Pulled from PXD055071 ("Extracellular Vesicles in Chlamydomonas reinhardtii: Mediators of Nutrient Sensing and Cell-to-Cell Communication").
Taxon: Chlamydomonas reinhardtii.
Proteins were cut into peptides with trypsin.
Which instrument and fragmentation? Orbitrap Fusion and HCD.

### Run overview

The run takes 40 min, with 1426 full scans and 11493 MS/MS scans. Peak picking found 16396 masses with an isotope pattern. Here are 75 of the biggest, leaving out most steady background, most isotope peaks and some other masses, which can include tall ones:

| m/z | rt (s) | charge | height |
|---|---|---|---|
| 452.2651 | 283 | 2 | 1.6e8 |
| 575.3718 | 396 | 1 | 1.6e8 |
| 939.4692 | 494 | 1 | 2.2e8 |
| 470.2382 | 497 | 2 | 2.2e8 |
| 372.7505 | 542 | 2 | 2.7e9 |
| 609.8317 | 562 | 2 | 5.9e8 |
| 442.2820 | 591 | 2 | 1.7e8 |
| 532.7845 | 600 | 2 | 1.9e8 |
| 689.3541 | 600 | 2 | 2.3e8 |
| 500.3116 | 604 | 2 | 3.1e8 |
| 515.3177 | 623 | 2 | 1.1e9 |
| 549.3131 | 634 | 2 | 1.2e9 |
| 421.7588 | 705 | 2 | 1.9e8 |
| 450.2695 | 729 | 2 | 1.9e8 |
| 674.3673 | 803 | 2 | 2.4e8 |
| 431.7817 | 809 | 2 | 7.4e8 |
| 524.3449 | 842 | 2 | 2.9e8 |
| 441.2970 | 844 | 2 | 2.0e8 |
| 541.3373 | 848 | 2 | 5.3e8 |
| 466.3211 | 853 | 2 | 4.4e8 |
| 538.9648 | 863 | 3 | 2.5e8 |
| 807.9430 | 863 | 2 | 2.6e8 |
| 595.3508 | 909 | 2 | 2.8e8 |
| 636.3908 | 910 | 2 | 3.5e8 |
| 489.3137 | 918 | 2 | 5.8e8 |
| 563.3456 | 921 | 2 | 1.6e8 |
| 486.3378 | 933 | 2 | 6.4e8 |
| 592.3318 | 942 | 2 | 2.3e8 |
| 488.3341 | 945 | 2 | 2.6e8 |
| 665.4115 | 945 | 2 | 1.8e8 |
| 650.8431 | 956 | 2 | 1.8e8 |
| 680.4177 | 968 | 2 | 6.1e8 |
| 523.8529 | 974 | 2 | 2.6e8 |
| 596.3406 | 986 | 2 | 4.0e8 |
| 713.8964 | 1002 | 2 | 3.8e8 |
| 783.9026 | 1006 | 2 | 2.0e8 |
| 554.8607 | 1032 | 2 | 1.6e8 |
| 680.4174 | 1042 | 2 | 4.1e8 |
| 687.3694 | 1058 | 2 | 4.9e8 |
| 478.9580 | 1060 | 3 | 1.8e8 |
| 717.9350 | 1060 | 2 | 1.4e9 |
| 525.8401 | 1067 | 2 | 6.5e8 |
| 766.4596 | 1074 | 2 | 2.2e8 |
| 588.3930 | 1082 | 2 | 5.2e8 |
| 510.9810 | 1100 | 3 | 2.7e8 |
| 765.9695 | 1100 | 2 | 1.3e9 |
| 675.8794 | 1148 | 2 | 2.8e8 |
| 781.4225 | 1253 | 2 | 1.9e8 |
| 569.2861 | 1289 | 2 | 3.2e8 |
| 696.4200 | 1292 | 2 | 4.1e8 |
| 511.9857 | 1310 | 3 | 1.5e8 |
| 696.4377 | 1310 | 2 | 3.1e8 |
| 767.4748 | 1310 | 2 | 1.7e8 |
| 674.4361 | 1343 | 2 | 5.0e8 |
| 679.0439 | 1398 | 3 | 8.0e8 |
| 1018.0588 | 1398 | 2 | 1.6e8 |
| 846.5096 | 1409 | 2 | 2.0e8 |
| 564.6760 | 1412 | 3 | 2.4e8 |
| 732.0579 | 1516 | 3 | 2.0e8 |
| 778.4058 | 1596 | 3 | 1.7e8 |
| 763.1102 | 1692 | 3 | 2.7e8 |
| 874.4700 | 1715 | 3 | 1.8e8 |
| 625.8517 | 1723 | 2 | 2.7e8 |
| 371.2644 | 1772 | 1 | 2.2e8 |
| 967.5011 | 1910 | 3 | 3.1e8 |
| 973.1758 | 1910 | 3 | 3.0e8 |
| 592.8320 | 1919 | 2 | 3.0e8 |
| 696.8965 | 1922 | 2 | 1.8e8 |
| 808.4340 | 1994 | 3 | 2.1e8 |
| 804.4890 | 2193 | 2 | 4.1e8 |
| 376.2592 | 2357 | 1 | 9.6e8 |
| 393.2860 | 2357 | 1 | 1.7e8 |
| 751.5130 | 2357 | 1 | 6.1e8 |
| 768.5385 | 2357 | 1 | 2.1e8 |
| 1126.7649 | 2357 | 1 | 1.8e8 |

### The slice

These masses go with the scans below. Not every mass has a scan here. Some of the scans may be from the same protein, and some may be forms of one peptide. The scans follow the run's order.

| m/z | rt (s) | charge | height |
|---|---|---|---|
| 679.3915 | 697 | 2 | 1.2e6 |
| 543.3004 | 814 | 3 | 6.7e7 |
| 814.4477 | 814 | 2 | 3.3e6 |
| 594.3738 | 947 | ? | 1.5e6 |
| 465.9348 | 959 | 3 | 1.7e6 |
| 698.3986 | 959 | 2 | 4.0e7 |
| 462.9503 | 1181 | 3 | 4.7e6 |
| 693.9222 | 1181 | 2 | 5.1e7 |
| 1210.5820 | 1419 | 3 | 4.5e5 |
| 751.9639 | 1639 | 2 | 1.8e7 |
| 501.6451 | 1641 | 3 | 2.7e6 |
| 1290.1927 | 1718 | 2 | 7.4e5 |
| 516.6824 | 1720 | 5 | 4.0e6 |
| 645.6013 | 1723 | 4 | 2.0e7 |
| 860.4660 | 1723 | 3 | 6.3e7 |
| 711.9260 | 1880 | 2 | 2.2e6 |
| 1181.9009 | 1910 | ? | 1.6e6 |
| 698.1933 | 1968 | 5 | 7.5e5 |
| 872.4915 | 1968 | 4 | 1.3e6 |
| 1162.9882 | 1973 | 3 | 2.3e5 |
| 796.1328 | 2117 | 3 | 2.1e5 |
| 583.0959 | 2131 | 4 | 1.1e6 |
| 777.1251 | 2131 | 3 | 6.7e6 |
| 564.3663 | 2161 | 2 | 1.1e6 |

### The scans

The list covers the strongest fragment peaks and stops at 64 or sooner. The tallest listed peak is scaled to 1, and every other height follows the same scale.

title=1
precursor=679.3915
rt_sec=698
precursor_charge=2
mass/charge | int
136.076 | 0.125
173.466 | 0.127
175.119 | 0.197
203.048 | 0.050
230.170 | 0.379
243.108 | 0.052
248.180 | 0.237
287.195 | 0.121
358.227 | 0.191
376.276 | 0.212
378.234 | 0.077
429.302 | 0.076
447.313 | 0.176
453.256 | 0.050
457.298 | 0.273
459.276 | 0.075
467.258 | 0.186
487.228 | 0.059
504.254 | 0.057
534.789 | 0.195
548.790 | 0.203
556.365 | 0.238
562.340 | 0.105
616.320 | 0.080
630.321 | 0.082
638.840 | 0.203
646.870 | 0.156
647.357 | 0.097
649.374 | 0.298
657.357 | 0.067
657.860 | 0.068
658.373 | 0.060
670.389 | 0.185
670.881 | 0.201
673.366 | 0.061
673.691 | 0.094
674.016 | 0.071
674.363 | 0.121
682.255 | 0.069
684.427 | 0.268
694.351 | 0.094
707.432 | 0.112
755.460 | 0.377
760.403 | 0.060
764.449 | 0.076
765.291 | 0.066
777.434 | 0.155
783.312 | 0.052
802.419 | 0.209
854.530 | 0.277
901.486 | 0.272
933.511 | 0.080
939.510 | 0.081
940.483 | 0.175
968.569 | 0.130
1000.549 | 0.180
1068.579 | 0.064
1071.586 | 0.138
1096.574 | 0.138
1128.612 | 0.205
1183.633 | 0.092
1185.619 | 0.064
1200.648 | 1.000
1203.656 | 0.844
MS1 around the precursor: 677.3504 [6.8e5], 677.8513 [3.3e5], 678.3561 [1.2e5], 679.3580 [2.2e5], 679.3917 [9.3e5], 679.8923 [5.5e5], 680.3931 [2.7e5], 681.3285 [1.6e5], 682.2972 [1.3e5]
Annotated peaks: 230.17: cleaved tag; 755.46: b6; 854.53: b7; 457.30: b3; 901.49: y8; 684.43: b5; 556.37: b4; 802.42: y7; 670.88: prec-17^2; 175.12: y1; 358.23: b2; 670.39: prec-18^2; 1000.55: y9; 1071.59: y10; 968.57: b8; 287.20: b1; 674.36: y6; 429.30: a3; 487.23: y4-17; 504.25: y4
First choice: [TMT6plex]-GAVVQAVNQSR
Est. probability: 99%
Lower-ranked matches: none in contention

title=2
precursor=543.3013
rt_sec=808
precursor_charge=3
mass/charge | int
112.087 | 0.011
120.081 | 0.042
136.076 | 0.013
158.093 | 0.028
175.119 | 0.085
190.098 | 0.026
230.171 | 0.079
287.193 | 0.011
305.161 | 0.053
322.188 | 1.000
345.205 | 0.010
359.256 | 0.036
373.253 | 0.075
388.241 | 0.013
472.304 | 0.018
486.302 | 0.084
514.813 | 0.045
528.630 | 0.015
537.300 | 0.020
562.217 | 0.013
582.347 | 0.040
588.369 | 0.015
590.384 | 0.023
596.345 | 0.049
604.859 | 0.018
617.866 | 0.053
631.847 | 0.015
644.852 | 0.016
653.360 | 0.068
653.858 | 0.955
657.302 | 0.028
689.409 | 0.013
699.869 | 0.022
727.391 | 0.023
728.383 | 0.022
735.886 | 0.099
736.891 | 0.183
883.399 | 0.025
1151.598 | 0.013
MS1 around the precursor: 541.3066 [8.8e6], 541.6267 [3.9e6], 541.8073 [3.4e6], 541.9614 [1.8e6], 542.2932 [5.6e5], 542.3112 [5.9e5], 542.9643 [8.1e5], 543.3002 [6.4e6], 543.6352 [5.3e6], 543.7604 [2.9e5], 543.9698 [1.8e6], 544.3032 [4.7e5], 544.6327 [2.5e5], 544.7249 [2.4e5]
Annotated peaks: 322.19: y2; 653.86: b8^2; 175.12: y1; 486.30: b5^2; 230.17: cleaved tag; 373.25: b3^2; 305.16: y2-17; 596.35: b7^2; 514.81: b6^2; 120.08: imm(F); 657.30: y5; 158.09: y1-17; 883.40: y7; 727.39: b9^2; 537.30: prec-18^3; 644.85: b8-18^2; 388.24: b2; 562.22: int PEGYD; 136.08: imm(Y); 287.19: b1; 112.09: imm(R-17)
First choice: [TMT6plex]-GTK[TMT6plex]PEGYDFR
Est. probability: 99%
Lower-ranked matches: none in contention

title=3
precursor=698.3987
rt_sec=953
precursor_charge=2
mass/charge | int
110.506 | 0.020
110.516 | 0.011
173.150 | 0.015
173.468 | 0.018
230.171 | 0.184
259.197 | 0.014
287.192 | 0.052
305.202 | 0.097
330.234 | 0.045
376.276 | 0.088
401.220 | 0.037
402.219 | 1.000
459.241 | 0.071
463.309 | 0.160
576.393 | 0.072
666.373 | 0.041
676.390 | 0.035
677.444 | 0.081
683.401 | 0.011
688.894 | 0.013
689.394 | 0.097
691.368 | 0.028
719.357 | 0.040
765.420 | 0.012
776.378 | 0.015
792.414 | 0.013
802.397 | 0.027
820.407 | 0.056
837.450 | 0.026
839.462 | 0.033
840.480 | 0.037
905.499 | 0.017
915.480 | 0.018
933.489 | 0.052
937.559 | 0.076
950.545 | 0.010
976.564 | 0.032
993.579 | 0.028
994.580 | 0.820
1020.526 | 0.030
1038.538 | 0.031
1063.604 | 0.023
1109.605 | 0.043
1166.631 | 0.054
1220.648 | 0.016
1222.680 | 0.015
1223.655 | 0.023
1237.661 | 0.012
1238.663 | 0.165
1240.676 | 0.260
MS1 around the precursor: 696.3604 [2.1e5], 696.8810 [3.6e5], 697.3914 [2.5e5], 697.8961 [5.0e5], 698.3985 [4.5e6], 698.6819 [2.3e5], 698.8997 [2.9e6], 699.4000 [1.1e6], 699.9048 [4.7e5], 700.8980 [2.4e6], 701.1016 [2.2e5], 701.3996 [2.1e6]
Annotated peaks: 402.22: b2; 994.58: y7; 230.17: cleaved tag; 463.31: y2; 689.39: prec-18^2; 376.28: y1; 677.44: y4; 937.56: y6; 576.39: y3; 459.24: b3; 820.41: b6; 287.19: b1; 933.49: b7; 1109.61: y8; 719.36: b5; 976.56: y7-18; 1020.53: b8; 802.40: b6-18; 915.48: b7-18; 905.50: a7; 259.20: a1; 792.41: a6
First choice: [TMT6plex]-GN[Deamidated]GPYTISK[TMT6plex]
Est. probability: 99%
Lower-ranked matches: none in contention

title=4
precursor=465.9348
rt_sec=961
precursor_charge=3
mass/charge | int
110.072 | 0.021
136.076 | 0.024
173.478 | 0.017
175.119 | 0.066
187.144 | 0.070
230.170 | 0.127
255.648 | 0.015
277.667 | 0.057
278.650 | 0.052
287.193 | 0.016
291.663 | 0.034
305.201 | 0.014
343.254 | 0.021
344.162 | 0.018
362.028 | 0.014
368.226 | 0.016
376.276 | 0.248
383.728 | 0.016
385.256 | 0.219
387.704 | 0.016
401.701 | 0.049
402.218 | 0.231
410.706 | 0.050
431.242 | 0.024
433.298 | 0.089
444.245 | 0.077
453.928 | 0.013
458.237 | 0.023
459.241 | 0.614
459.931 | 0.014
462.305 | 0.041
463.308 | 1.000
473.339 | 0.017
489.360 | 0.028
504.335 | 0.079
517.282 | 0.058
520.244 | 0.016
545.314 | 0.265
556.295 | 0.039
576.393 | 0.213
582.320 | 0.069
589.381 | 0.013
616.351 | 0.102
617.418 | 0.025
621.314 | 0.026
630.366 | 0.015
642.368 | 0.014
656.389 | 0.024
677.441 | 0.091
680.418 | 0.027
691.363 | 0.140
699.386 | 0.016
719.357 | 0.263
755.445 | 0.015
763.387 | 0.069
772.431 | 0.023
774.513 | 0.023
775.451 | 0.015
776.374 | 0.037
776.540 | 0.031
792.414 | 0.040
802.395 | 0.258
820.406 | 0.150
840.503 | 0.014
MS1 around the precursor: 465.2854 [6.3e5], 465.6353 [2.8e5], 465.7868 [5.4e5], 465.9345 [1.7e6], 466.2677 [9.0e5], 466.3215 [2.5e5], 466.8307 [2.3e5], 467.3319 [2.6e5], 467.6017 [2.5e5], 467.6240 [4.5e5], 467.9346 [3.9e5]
The same neutral mass as scan 3, at another charge and at about the same time. Shared peaks include scan 3's b2, b3, b5, b6, y1, y2, y3 and y4.
Annotated peaks: 463.31: y2; 459.24: b3; 719.36: b5; 802.40: b6-18; 376.28: y1; 402.22: b2; 576.39: y3; 820.41: b6; 691.36: a5; 230.17: cleaved tag; 677.44: y4; 792.41: a6; 556.30: b4; 431.24: a3; 136.08: imm(Y); 287.19: b1; 840.50: y5; 459.93: prec-18^3
First choice: [TMT6plex]-GN[Deamidated]GPYTISK[TMT6plex]
Est. probability: 99%
Lower-ranked matches: none in contention

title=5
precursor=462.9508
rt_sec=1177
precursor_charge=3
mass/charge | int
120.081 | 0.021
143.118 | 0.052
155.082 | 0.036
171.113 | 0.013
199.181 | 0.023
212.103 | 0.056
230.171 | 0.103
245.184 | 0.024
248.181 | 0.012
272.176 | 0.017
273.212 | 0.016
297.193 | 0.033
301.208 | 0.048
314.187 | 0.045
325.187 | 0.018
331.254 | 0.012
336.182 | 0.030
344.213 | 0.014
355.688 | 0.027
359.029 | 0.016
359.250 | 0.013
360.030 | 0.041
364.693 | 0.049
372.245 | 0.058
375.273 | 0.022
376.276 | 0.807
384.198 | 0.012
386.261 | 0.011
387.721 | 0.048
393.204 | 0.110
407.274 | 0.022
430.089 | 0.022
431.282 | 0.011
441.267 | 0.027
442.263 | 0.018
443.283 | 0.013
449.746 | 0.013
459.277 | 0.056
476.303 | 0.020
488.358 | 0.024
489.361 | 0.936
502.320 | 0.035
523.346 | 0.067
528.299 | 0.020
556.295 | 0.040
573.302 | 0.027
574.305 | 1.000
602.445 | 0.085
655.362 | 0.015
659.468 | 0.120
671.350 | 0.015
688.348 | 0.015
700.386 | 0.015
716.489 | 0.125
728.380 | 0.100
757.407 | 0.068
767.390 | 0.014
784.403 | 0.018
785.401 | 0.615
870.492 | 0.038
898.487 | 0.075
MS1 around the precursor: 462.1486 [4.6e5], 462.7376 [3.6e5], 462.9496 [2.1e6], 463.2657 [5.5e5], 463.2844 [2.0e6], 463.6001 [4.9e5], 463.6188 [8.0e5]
Annotated peaks: 574.31: b4; 489.36: y2; 376.28: y1; 785.40: b7; 716.49: y5; 659.47: y4; 230.17: cleaved tag; 728.38: b6; 602.45: y3; 898.49: b8; 757.41: a7; 372.25: b2; 212.10: int PGG; 459.28: b3; 143.12: int GL-28; 301.21: b1; 556.30: b4-18; 870.49: a8; 155.08: int PG; 441.27: b3-18; 245.18: y2^2; 407.27: y6^2; 325.19: int PGGL; 273.21: a1; 700.39: a6; 767.39: b7-18; 359.25: y1-17; 171.11: int GL; 431.28: a3
First choice: [TMT6plex]-AASDPGGLLK[TMT6plex]
Est. probability: 99%
Lower-ranked matches: none in contention

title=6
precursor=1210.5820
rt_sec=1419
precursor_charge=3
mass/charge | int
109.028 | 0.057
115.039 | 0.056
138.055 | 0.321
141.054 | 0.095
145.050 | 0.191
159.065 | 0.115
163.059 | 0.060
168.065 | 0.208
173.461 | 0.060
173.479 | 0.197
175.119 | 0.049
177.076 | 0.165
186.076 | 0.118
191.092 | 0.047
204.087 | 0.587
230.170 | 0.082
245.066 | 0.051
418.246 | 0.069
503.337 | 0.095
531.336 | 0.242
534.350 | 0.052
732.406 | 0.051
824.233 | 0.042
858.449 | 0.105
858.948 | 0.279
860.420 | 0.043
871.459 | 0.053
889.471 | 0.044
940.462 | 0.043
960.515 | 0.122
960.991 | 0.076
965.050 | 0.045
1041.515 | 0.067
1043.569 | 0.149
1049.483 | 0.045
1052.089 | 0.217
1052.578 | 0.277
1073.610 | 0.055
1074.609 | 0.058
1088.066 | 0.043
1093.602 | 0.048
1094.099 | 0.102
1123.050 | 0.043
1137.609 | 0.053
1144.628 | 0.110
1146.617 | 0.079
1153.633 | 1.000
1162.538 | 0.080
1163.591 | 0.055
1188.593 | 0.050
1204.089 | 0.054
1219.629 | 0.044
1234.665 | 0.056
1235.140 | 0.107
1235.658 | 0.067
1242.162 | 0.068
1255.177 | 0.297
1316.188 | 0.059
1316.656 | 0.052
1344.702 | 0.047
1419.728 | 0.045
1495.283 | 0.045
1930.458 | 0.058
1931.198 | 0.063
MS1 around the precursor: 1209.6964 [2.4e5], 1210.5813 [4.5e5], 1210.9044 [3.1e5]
Annotated peaks: 1153.63: Y1^2; 204.09: ox HexNAc; 138.06: ox HexNAc fragment; 1255.18: Y2^2; 531.34: b3; 1052.09: Y0^2; 168.07: ox HexNAc-2H2O; 960.52: b8; 186.08: ox HexNAc-H2O; 1144.63: b10; 503.34: a3; 230.17: cleaved tag; 418.25: b2; 1074.61: b9 iso1; 1073.61: b9; 871.46: b7-18; 732.41: y7; 175.12: y1; 889.47: b7
First choice: [TMT6plex]-TSLPSSSALALNSSALQAR with an N-glycan of about 1525 Da, composition not settled, taking the precursor as the M+2 isotope peak
Est. probability: 90%
Lower-ranked matches: none in contention

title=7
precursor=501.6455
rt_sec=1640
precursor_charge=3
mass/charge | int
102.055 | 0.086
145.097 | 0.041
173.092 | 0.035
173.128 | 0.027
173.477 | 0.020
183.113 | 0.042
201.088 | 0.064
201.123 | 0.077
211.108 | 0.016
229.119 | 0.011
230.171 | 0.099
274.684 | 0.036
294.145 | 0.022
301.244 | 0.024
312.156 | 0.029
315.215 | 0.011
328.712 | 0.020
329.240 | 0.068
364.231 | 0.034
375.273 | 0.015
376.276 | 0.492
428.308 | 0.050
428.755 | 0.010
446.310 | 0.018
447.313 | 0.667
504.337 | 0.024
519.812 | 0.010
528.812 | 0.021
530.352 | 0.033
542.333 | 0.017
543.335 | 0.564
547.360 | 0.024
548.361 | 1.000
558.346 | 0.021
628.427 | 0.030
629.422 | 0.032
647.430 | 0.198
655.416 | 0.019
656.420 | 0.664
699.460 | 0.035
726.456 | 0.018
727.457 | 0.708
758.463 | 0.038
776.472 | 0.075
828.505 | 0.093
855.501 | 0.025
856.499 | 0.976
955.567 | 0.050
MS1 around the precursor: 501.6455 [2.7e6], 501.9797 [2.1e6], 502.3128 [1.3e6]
Annotated peaks: 548.36: y3; 856.50: b6; 727.46: b5; 447.31: y2; 656.42: b4; 543.34: b3; 376.28: y1; 647.43: y4; 230.17: cleaved tag; 828.51: a6; 102.06: imm(E); 201.12: int VT; 776.47: y5; 329.24: b1; 201.09: int AE; 428.31: b2; 955.57: b7; 183.11: int VT-18; 145.10: int TA-28; 758.46: y5-18; 274.68: y3^2; 173.09: int TA; 699.46: a5; 530.35: y3-18; 629.42: y4-18; 628.43: a4; 173.13: int VT-28; 301.24: a1; 229.12: int DL; 315.22: y4-18^2
First choice: [TMT6plex]-VVDLAEVTAK[TMT6plex]
Est. probability: 99%
Lower-ranked matches: none in contention

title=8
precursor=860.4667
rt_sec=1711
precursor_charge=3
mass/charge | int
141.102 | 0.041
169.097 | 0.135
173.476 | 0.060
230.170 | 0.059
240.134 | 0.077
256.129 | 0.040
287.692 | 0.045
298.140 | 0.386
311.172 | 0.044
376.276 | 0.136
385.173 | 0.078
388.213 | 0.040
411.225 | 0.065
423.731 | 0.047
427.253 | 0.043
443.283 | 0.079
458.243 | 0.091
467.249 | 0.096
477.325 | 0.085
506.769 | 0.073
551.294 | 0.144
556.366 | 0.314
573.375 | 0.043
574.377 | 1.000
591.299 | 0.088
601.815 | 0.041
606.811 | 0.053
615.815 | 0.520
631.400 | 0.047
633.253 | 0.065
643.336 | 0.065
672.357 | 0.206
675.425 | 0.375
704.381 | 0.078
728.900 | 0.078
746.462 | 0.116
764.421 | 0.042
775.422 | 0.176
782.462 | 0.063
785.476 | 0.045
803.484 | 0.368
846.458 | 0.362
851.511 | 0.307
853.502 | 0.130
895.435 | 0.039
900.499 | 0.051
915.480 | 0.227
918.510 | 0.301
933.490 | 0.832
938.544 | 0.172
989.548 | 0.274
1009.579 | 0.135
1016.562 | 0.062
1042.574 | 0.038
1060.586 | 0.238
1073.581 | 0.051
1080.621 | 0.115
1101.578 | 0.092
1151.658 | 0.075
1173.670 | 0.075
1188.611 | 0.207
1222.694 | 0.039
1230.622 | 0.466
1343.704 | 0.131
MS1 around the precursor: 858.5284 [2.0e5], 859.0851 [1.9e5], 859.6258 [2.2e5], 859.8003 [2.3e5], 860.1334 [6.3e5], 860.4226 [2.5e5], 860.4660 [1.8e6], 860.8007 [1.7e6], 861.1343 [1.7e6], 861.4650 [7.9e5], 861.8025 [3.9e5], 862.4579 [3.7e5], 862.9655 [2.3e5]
Annotated peaks: 556.37: b4; 851.51: y9; 1188.61: b10; 938.54: y10; 1009.58: y11; 853.50: b7; 1080.62: y12; 443.28: b3; 1151.66: y13; 782.46: b6; 1016.56: b8; 230.17: cleaved tag; 1073.58: b9; 1222.69: y14
First choice: [TMT6plex]-AAAIPEAYGDPAAAAASPGPAAALVR at M+1
Est. probability: 99%
Lower-ranked matches: none in contention

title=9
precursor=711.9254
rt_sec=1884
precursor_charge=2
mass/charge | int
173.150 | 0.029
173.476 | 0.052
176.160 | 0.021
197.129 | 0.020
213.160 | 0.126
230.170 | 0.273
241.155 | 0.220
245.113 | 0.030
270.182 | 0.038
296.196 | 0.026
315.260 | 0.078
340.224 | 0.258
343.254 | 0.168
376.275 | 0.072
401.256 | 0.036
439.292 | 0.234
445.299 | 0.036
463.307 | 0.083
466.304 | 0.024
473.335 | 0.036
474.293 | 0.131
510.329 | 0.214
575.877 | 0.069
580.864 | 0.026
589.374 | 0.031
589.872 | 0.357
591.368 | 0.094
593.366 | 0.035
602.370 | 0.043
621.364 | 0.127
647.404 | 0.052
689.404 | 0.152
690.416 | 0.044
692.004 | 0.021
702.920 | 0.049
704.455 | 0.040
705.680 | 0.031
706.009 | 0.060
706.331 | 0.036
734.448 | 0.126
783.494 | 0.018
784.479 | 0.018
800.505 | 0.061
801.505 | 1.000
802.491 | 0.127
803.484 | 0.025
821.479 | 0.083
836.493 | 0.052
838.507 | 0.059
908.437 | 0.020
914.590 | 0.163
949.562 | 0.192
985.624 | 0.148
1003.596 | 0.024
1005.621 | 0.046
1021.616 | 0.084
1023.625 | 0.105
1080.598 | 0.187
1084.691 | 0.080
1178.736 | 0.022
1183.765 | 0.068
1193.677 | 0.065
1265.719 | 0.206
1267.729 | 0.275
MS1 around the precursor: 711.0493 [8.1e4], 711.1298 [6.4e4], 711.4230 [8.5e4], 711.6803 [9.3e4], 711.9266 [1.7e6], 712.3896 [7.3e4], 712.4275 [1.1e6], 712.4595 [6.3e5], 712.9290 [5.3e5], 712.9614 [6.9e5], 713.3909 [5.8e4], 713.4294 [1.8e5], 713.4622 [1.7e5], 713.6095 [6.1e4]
Annotated peaks: 589.87: b6^2; 230.17: cleaved tag; 949.56: y6; 1080.60: y7; 343.25: b1; 689.40: y4; 474.29: b2; 621.36: b3; 802.49: y5; 734.45: b4; 821.48: b5; 315.26: a1; 702.92: prec-18^2; 602.37: y3; 593.37: a3; 245.11: y2; 580.86: b6-18^2; 1178.74: b6; 784.48: y5-18
First choice: [TMT6plex]-LMFLSK[TMT6plex]PE
Est. probability: 99%
Lower-ranked matches: none in contention

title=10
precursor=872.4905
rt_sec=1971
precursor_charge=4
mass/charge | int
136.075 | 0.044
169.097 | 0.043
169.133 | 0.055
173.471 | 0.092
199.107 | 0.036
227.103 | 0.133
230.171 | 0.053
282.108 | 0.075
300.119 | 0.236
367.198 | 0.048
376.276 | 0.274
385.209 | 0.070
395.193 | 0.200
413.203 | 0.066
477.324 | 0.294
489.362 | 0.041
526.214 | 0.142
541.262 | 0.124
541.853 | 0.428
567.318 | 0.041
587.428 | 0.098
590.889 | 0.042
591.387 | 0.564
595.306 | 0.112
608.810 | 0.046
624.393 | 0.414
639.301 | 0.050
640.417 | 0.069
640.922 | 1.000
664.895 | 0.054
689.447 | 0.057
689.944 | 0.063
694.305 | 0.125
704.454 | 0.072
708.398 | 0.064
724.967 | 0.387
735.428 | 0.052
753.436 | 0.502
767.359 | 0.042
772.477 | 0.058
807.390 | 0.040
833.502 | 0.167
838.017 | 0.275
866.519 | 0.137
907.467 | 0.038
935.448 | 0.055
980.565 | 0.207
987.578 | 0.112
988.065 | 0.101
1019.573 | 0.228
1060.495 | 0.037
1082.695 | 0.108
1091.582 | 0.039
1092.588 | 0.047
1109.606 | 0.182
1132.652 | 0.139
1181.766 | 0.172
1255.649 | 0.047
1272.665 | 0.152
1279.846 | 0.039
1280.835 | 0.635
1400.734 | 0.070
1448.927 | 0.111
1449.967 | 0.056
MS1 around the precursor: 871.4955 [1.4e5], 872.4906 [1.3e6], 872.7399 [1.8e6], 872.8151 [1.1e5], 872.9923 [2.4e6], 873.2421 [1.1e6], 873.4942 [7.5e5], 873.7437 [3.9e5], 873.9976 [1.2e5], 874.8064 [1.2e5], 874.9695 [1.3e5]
Annotated peaks: 640.92: b8^2; 1280.84: b8; 591.39: b7^2; 753.44: y4; 541.85: b6^2; 624.39: y3; 724.97: b10^2; 477.32: y2; 838.02: b12^2; 376.28: y1; 300.12: int PSD; 980.57: y6; 395.19: int PAPE; 1109.61: y7; 1181.77: b7; 1272.67: y8; 526.21: int PEPSD; 866.52: y5; 227.10: int PE; 541.26: int PSDIQ; 987.58: b15^2; 1448.93: b10; 1082.70: b6; 587.43: b1; 282.11: int PSD-18; 1400.73: y9; 413.20: int PSDI; 689.94: b9^2 iso1; 689.45: b9^2; 230.17: cleaved tag; 735.43: y4-18; 639.30: int PEPSDI; 1255.65: y8-17; 1092.59: y7-17; 136.08: imm(Y); 169.10: int PA; 199.11: int PE-28
First choice: [TMT6plex]-K[TMT6plex]PVALDVVPAPEPSDIQYENLEFTK[TMT6plex]
Est. probability: 99%
Lower-ranked matches: none in contention

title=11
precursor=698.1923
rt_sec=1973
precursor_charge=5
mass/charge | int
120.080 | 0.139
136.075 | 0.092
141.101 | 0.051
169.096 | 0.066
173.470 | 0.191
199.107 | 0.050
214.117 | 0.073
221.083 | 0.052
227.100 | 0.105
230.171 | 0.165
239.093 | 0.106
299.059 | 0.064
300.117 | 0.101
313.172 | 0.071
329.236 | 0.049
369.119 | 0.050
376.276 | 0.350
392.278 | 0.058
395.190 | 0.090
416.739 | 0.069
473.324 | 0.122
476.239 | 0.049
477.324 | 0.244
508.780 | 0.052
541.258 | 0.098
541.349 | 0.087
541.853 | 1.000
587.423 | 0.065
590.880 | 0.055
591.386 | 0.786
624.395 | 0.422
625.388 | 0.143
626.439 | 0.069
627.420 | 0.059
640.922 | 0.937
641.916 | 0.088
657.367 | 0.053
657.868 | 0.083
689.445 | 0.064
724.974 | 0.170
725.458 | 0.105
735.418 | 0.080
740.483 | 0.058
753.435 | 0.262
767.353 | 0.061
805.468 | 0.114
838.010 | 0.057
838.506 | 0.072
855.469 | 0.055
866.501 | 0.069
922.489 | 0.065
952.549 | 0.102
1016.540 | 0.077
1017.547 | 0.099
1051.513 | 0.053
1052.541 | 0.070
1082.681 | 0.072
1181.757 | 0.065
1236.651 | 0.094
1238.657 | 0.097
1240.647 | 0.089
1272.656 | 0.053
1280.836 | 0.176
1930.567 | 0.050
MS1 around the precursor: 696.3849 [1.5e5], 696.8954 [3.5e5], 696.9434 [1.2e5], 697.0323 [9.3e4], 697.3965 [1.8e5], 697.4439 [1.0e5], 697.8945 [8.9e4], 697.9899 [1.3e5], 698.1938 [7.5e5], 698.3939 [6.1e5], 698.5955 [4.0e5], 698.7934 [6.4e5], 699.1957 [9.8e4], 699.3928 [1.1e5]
The same neutral mass as scan 10, at another charge and at about the same time. Shared peaks include scan 10's b9^2, b10^2, b12^2, y1, y2, y3, y4 and y8.
Annotated peaks: 541.85: b6^2; 640.92: b8^2; 591.39: b7^2; 624.40: y3; 376.28: y1; 753.44: y4; 477.32: y2; 1280.84: b8; 724.97: b10^2; 230.17: cleaved tag; 120.08: imm(F); 227.10: int PE; 300.12: int PSD; 541.26: int PSDIQ; 136.08: imm(Y); 395.19: int PAPE; 735.42: y4-18; 838.51: b12^2 iso1; 169.10: int PA; 1181.76: b7; 587.42: b1; 689.45: b9^2; 392.28: b3^2; 838.01: b12^2; 1272.66: y8; 141.10: int PA-28; 199.11: int PE-28
First choice: [TMT6plex]-K[TMT6plex]PVALDVVPAPEPSDIQYENLEFTK[TMT6plex]
Est. probability: 99%
Lower-ranked matches: none in contention

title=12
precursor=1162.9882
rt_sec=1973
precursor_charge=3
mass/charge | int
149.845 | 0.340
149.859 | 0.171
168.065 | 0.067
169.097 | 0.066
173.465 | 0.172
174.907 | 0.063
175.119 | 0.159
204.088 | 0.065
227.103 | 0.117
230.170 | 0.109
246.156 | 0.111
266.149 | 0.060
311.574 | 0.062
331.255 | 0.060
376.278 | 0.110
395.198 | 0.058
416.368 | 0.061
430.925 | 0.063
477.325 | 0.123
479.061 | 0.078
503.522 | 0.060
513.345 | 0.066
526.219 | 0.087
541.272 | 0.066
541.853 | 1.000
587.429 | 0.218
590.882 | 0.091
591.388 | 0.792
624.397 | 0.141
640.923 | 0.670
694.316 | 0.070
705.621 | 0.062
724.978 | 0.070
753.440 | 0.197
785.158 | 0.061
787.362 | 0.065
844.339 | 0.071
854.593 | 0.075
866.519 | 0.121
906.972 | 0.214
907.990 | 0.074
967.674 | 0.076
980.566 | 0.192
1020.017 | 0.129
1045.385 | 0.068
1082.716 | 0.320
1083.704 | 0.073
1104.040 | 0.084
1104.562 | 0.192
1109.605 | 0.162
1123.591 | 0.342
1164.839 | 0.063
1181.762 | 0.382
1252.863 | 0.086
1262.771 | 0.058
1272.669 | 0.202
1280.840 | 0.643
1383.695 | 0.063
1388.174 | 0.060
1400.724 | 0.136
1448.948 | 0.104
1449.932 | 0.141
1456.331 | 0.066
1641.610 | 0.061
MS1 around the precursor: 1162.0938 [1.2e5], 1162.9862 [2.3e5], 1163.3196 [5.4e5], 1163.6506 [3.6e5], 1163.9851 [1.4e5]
The same neutral mass as scan 10, in a different charge state and at about the same time. Shared peaks include scan 10's y2, y3, y4, y5, y6, y7, y8 and y9.
Annotated peaks: 541.85: b6^2; 591.39: b7^2; 640.92: b8^2; 1280.84: b8; 1181.76: b7; 1082.72: b6; 587.43: b1; 906.97: y13^2; 1272.67: y8; 753.44: y4; 980.57: y6; 1109.61: y7; 624.40: y3; 1400.72: y9; 1020.02: y15^2; 477.33: y2; 866.52: y5; 227.10: int PE; 376.28: y1; 230.17: cleaved tag; 1448.95: b10; 526.22: int PEPSD; 967.67: b5; 854.59: b4; 724.98: b10^2; 169.10: int PA; 1383.70: y9-17; 266.15: int PAP
First choice: [TMT6plex]-K[TMT6plex]PVALDVVPAPEPSDIQYENLEFTK[TMT6plex]
Est. probability: 99%
Lower-ranked matches: none in contention

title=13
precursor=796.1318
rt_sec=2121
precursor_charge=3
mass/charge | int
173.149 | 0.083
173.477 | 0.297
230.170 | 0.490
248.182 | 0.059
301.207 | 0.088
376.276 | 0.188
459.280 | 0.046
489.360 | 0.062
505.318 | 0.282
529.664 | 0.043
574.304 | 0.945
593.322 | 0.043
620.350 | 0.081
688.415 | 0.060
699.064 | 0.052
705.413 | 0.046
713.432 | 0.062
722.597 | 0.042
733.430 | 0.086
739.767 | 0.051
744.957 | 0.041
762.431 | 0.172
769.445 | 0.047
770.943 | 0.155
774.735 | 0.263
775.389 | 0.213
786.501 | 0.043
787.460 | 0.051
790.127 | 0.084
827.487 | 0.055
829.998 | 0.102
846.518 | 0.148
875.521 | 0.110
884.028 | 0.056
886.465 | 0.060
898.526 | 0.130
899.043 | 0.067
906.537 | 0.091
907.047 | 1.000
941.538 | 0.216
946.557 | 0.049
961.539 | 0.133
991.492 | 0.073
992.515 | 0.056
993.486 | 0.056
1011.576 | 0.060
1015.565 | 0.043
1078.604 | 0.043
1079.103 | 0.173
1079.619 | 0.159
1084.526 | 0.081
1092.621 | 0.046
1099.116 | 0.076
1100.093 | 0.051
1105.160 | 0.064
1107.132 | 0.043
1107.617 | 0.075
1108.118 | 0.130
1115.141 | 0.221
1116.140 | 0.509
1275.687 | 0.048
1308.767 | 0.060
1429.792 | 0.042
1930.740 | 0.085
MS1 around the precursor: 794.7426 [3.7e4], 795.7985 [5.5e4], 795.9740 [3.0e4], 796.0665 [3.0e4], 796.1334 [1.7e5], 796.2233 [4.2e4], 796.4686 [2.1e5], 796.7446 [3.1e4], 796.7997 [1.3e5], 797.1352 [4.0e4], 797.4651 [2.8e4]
Relative to scan 5, the neutral mass is about 999.54 Da heavier. Shared peaks include scan 5's b1, b3, b4 and y1. Shifted by that mass, divided by the ion's charge: that scan's y2^2 to 744.96 (y8^2 here), y6^2 to 907.05 (y12^2 here).
Annotated peaks: 907.05: y12^2; 574.30: b4; 230.17: cleaved tag; 505.32: y2; 941.54: b14^2; 376.28: y1; 762.43: b11-17^2; 770.94: b11^2; 846.52: y5; 898.53: y12-17^2; 875.52: b13-17^2; 301.21: b1; 733.43: y4; 790.13: prec-18^3; 620.35: y3; 1011.58: b9; 688.42: y7^2; 884.03: b13^2; 827.49: b12^2; 459.28: b3; 744.96: y8^2
First choice: [TMT6plex]-AASDPGGLLK[TMT6plex]D[Carbamidomethyl]LLDEK[TMT6plex]
Est. probability: 70%
Lower-ranked matches: none in contention

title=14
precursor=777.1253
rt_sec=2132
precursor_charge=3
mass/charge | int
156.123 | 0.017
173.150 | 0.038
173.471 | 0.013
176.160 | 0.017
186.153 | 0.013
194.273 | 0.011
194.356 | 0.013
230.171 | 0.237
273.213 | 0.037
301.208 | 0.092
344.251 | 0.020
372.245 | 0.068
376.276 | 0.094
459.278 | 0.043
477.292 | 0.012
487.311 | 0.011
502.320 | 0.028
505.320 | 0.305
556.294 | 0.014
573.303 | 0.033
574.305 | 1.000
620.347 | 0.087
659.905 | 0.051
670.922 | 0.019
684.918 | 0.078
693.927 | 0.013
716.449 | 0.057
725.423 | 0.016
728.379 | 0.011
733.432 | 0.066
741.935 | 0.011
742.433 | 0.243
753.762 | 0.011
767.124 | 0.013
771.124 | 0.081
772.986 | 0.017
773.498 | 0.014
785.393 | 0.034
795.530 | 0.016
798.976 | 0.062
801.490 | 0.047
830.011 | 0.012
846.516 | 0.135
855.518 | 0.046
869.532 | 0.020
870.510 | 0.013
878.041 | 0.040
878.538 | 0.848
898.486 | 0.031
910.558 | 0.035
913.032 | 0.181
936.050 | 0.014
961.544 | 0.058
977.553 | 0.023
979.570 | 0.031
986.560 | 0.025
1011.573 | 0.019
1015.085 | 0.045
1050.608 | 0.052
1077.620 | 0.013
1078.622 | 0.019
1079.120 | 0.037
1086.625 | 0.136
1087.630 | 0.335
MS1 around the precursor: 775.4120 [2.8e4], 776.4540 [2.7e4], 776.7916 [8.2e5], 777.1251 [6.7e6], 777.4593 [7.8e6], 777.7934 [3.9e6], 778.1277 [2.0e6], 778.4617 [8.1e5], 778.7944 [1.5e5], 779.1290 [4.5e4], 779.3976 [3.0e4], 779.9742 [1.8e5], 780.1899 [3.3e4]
Relative to scan 5, the neutral mass is about 942.52 Da heavier. The peaks in common include scan 5's b1, b2, b3, b4, b6, b8 and y1. Shifted by that mass, divided by the ion's charge: that scan's y2^2 to 716.45 (y8^2 here), y6^2 to 878.54 (y12^2 here).
Annotated peaks: 574.31: b4; 878.54: y12^2; 505.32: y2; 742.43: b11^2; 230.17: cleaved tag; 913.03: b14^2; 846.52: y5; 376.28: y1; 301.21: b1; 620.35: y3; 771.12: prec-18^3; 684.92: b10^2; 372.25: b2; 733.43: y4; 798.98: b12^2; 961.54: y6; 716.45: y8^2; 659.91: y7^2; 855.52: b13^2; 1015.09: y15^2; 459.28: b3; 273.21: a1; 979.57: y14^2; 898.49: b8; 977.55: b15^2; 869.53: y12-18^2; 344.25: a2; 1011.57: b9; 772.99: y9^2; 795.53: int PGGLLK[TMT6plex]; 936.05: y13^2; 556.29: b4-18; 830.01: y11^2; 487.31: y2-18; 728.38: b6
First choice: [TMT6plex]-AASDPGGLLK[TMT6plex]DLLDEK[TMT6plex]
Est. probability: 99%
Lower-ranked matches: none in contention

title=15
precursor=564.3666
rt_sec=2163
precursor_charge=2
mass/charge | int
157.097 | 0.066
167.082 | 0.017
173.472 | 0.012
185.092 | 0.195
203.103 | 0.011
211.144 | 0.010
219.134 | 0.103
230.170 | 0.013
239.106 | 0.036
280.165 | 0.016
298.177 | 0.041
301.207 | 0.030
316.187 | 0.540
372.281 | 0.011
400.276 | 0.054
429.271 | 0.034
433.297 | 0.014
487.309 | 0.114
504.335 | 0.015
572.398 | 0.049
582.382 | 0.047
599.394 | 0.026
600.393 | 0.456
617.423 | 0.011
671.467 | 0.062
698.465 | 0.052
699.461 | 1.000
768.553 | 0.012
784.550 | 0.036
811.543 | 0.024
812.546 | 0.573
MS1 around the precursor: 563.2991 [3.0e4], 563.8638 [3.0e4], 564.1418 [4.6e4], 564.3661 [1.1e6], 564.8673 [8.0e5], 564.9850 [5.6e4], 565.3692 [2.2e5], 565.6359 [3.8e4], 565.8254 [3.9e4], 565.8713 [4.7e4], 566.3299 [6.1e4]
Annotated peaks: 699.46: b5; 812.55: b6; 316.19: y3; 600.39: b4; 185.09: int PS; 487.31: b3; 219.13: y2; 157.10: int PS-28; 671.47: a5; 400.28: b2; 572.40: a4; 582.38: b4-18; 298.18: y3-18; 784.55: a6; 429.27: y4; 301.21: b1; 167.08: int PS-18; 230.17: cleaved tag; 372.28: a2; 211.14: int LP
First choice: [TMT6plex]-AVSLVLPSL
Est. probability: 99%
Lower-ranked matches: none in contention

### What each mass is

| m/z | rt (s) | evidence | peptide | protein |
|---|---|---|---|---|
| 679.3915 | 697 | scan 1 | [TMT6plex]-GAVVQAVNQSR | NADP-dependent oxidoreductase domain-containing protein (A0A2K3CUT8) |
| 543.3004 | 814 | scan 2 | [TMT6plex]-GTK[TMT6plex]PEGYDFR | Fungal lipase-type domain-containing protein (A0A2K3DE56) |
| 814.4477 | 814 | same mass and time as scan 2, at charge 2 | [TMT6plex]-GTK[TMT6plex]PEGYDFR | Fungal lipase-type domain-containing protein (A0A2K3DE56) |
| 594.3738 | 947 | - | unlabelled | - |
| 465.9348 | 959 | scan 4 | [TMT6plex]-GN[Deamidated]GPYTISK[TMT6plex] | Fungal lipase-type domain-containing protein (A0A2K3DE56) |
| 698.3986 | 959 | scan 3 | [TMT6plex]-GN[Deamidated]GPYTISK[TMT6plex] | Fungal lipase-type domain-containing protein (A0A2K3DE56) |
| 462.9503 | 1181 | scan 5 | [TMT6plex]-AASDPGGLLK[TMT6plex] | Fungal lipase-type domain-containing protein (A0A2K3DE56) |
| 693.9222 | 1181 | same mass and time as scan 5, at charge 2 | [TMT6plex]-AASDPGGLLK[TMT6plex] | Fungal lipase-type domain-containing protein (A0A2K3DE56) |
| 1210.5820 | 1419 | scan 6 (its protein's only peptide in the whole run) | [TMT6plex]-TSLPSSSALALNSSALQAR plus an N-glycan near 1525 Da; its composition is open, taking the precursor as the M+2 isotope peak | Uncharacterized protein (A0A2K3DUY5) (rests on one peptide) |
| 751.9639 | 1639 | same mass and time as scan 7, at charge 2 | [TMT6plex]-VVDLAEVTAK[TMT6plex] | GAPA |
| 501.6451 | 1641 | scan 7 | [TMT6plex]-VVDLAEVTAK[TMT6plex] | GAPA |
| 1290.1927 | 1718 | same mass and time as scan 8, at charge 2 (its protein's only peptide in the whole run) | [TMT6plex]-AAAIPEAYGDPAAAAASPGPAAALVR at M+1 | CSC1/OSCA1-like cytosolic domain-containing protein (A0A2K3D4Z7) (rests on one peptide) |
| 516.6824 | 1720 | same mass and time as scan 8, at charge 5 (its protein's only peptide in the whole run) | [TMT6plex]-AAAIPEAYGDPAAAAASPGPAAALVR at M+1 | CSC1/OSCA1-like cytosolic domain-containing protein (A0A2K3D4Z7) (rests on one peptide) |
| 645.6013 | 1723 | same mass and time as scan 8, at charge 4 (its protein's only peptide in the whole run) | [TMT6plex]-AAAIPEAYGDPAAAAASPGPAAALVR at M+1 | CSC1/OSCA1-like cytosolic domain-containing protein (A0A2K3D4Z7) (rests on one peptide) |
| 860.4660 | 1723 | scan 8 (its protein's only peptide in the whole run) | [TMT6plex]-AAAIPEAYGDPAAAAASPGPAAALVR at M+1 | CSC1/OSCA1-like cytosolic domain-containing protein (A0A2K3D4Z7) (rests on one peptide) |
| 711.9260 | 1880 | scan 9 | [TMT6plex]-LMFLSK[TMT6plex]PE | Fungal lipase-type domain-containing protein (A0A2K3DE56) |
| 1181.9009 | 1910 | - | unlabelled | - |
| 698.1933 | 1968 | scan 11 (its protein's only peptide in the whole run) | [TMT6plex]-K[TMT6plex]PVALDVVPAPEPSDIQYENLEFTK[TMT6plex] | CSC1/OSCA1-like cytosolic domain-containing protein (A0A2K3D4Z7) (rests on one peptide) |
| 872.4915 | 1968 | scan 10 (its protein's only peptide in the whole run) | [TMT6plex]-K[TMT6plex]PVALDVVPAPEPSDIQYENLEFTK[TMT6plex] | CSC1/OSCA1-like cytosolic domain-containing protein (A0A2K3D4Z7) (rests on one peptide) |
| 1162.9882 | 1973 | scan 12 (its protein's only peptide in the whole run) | [TMT6plex]-K[TMT6plex]PVALDVVPAPEPSDIQYENLEFTK[TMT6plex] | CSC1/OSCA1-like cytosolic domain-containing protein (A0A2K3D4Z7) (rests on one peptide) |
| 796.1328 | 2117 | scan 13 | [TMT6plex]-AASDPGGLLK[TMT6plex]D[Carbamidomethyl]LLDEK[TMT6plex] (uncertain) | Fungal lipase-type domain-containing protein (A0A2K3DE56), if the peptide is right |
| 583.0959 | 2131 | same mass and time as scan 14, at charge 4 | [TMT6plex]-AASDPGGLLK[TMT6plex]DLLDEK[TMT6plex] | Fungal lipase-type domain-containing protein (A0A2K3DE56) |
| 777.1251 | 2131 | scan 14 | [TMT6plex]-AASDPGGLLK[TMT6plex]DLLDEK[TMT6plex] | Fungal lipase-type domain-containing protein (A0A2K3DE56) |
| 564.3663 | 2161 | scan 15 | [TMT6plex]-AVSLVLPSL | GAPA |

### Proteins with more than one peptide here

- Scans 2, 3, 4, 5, 9 and 14: 5 peptides of Fungal lipase-type domain-containing protein (CHLRE_09g390615v5, A0A2K3DE56). These scans cover residues 368-377, 386-401, 426-433 and 435-443 of its 483 residues. Scan 13 may belong here too.
- Scans 7 and 15: 2 peptides of Glyceraldehyde-3-phosphate dehydrogenase A, chloroplastic (GAPA, P50362). These scans cover residues 253-261 and 361-370 of its 374 residues.
- Scans 8, 10, 11 and 12: 2 peptides of CSC1/OSCA1-like cytosolic domain-containing protein (CHLRE_12g533900v5, A0A2K3D4Z7). These scans cover residues 371-395 and 895-920 of its 1028 residues.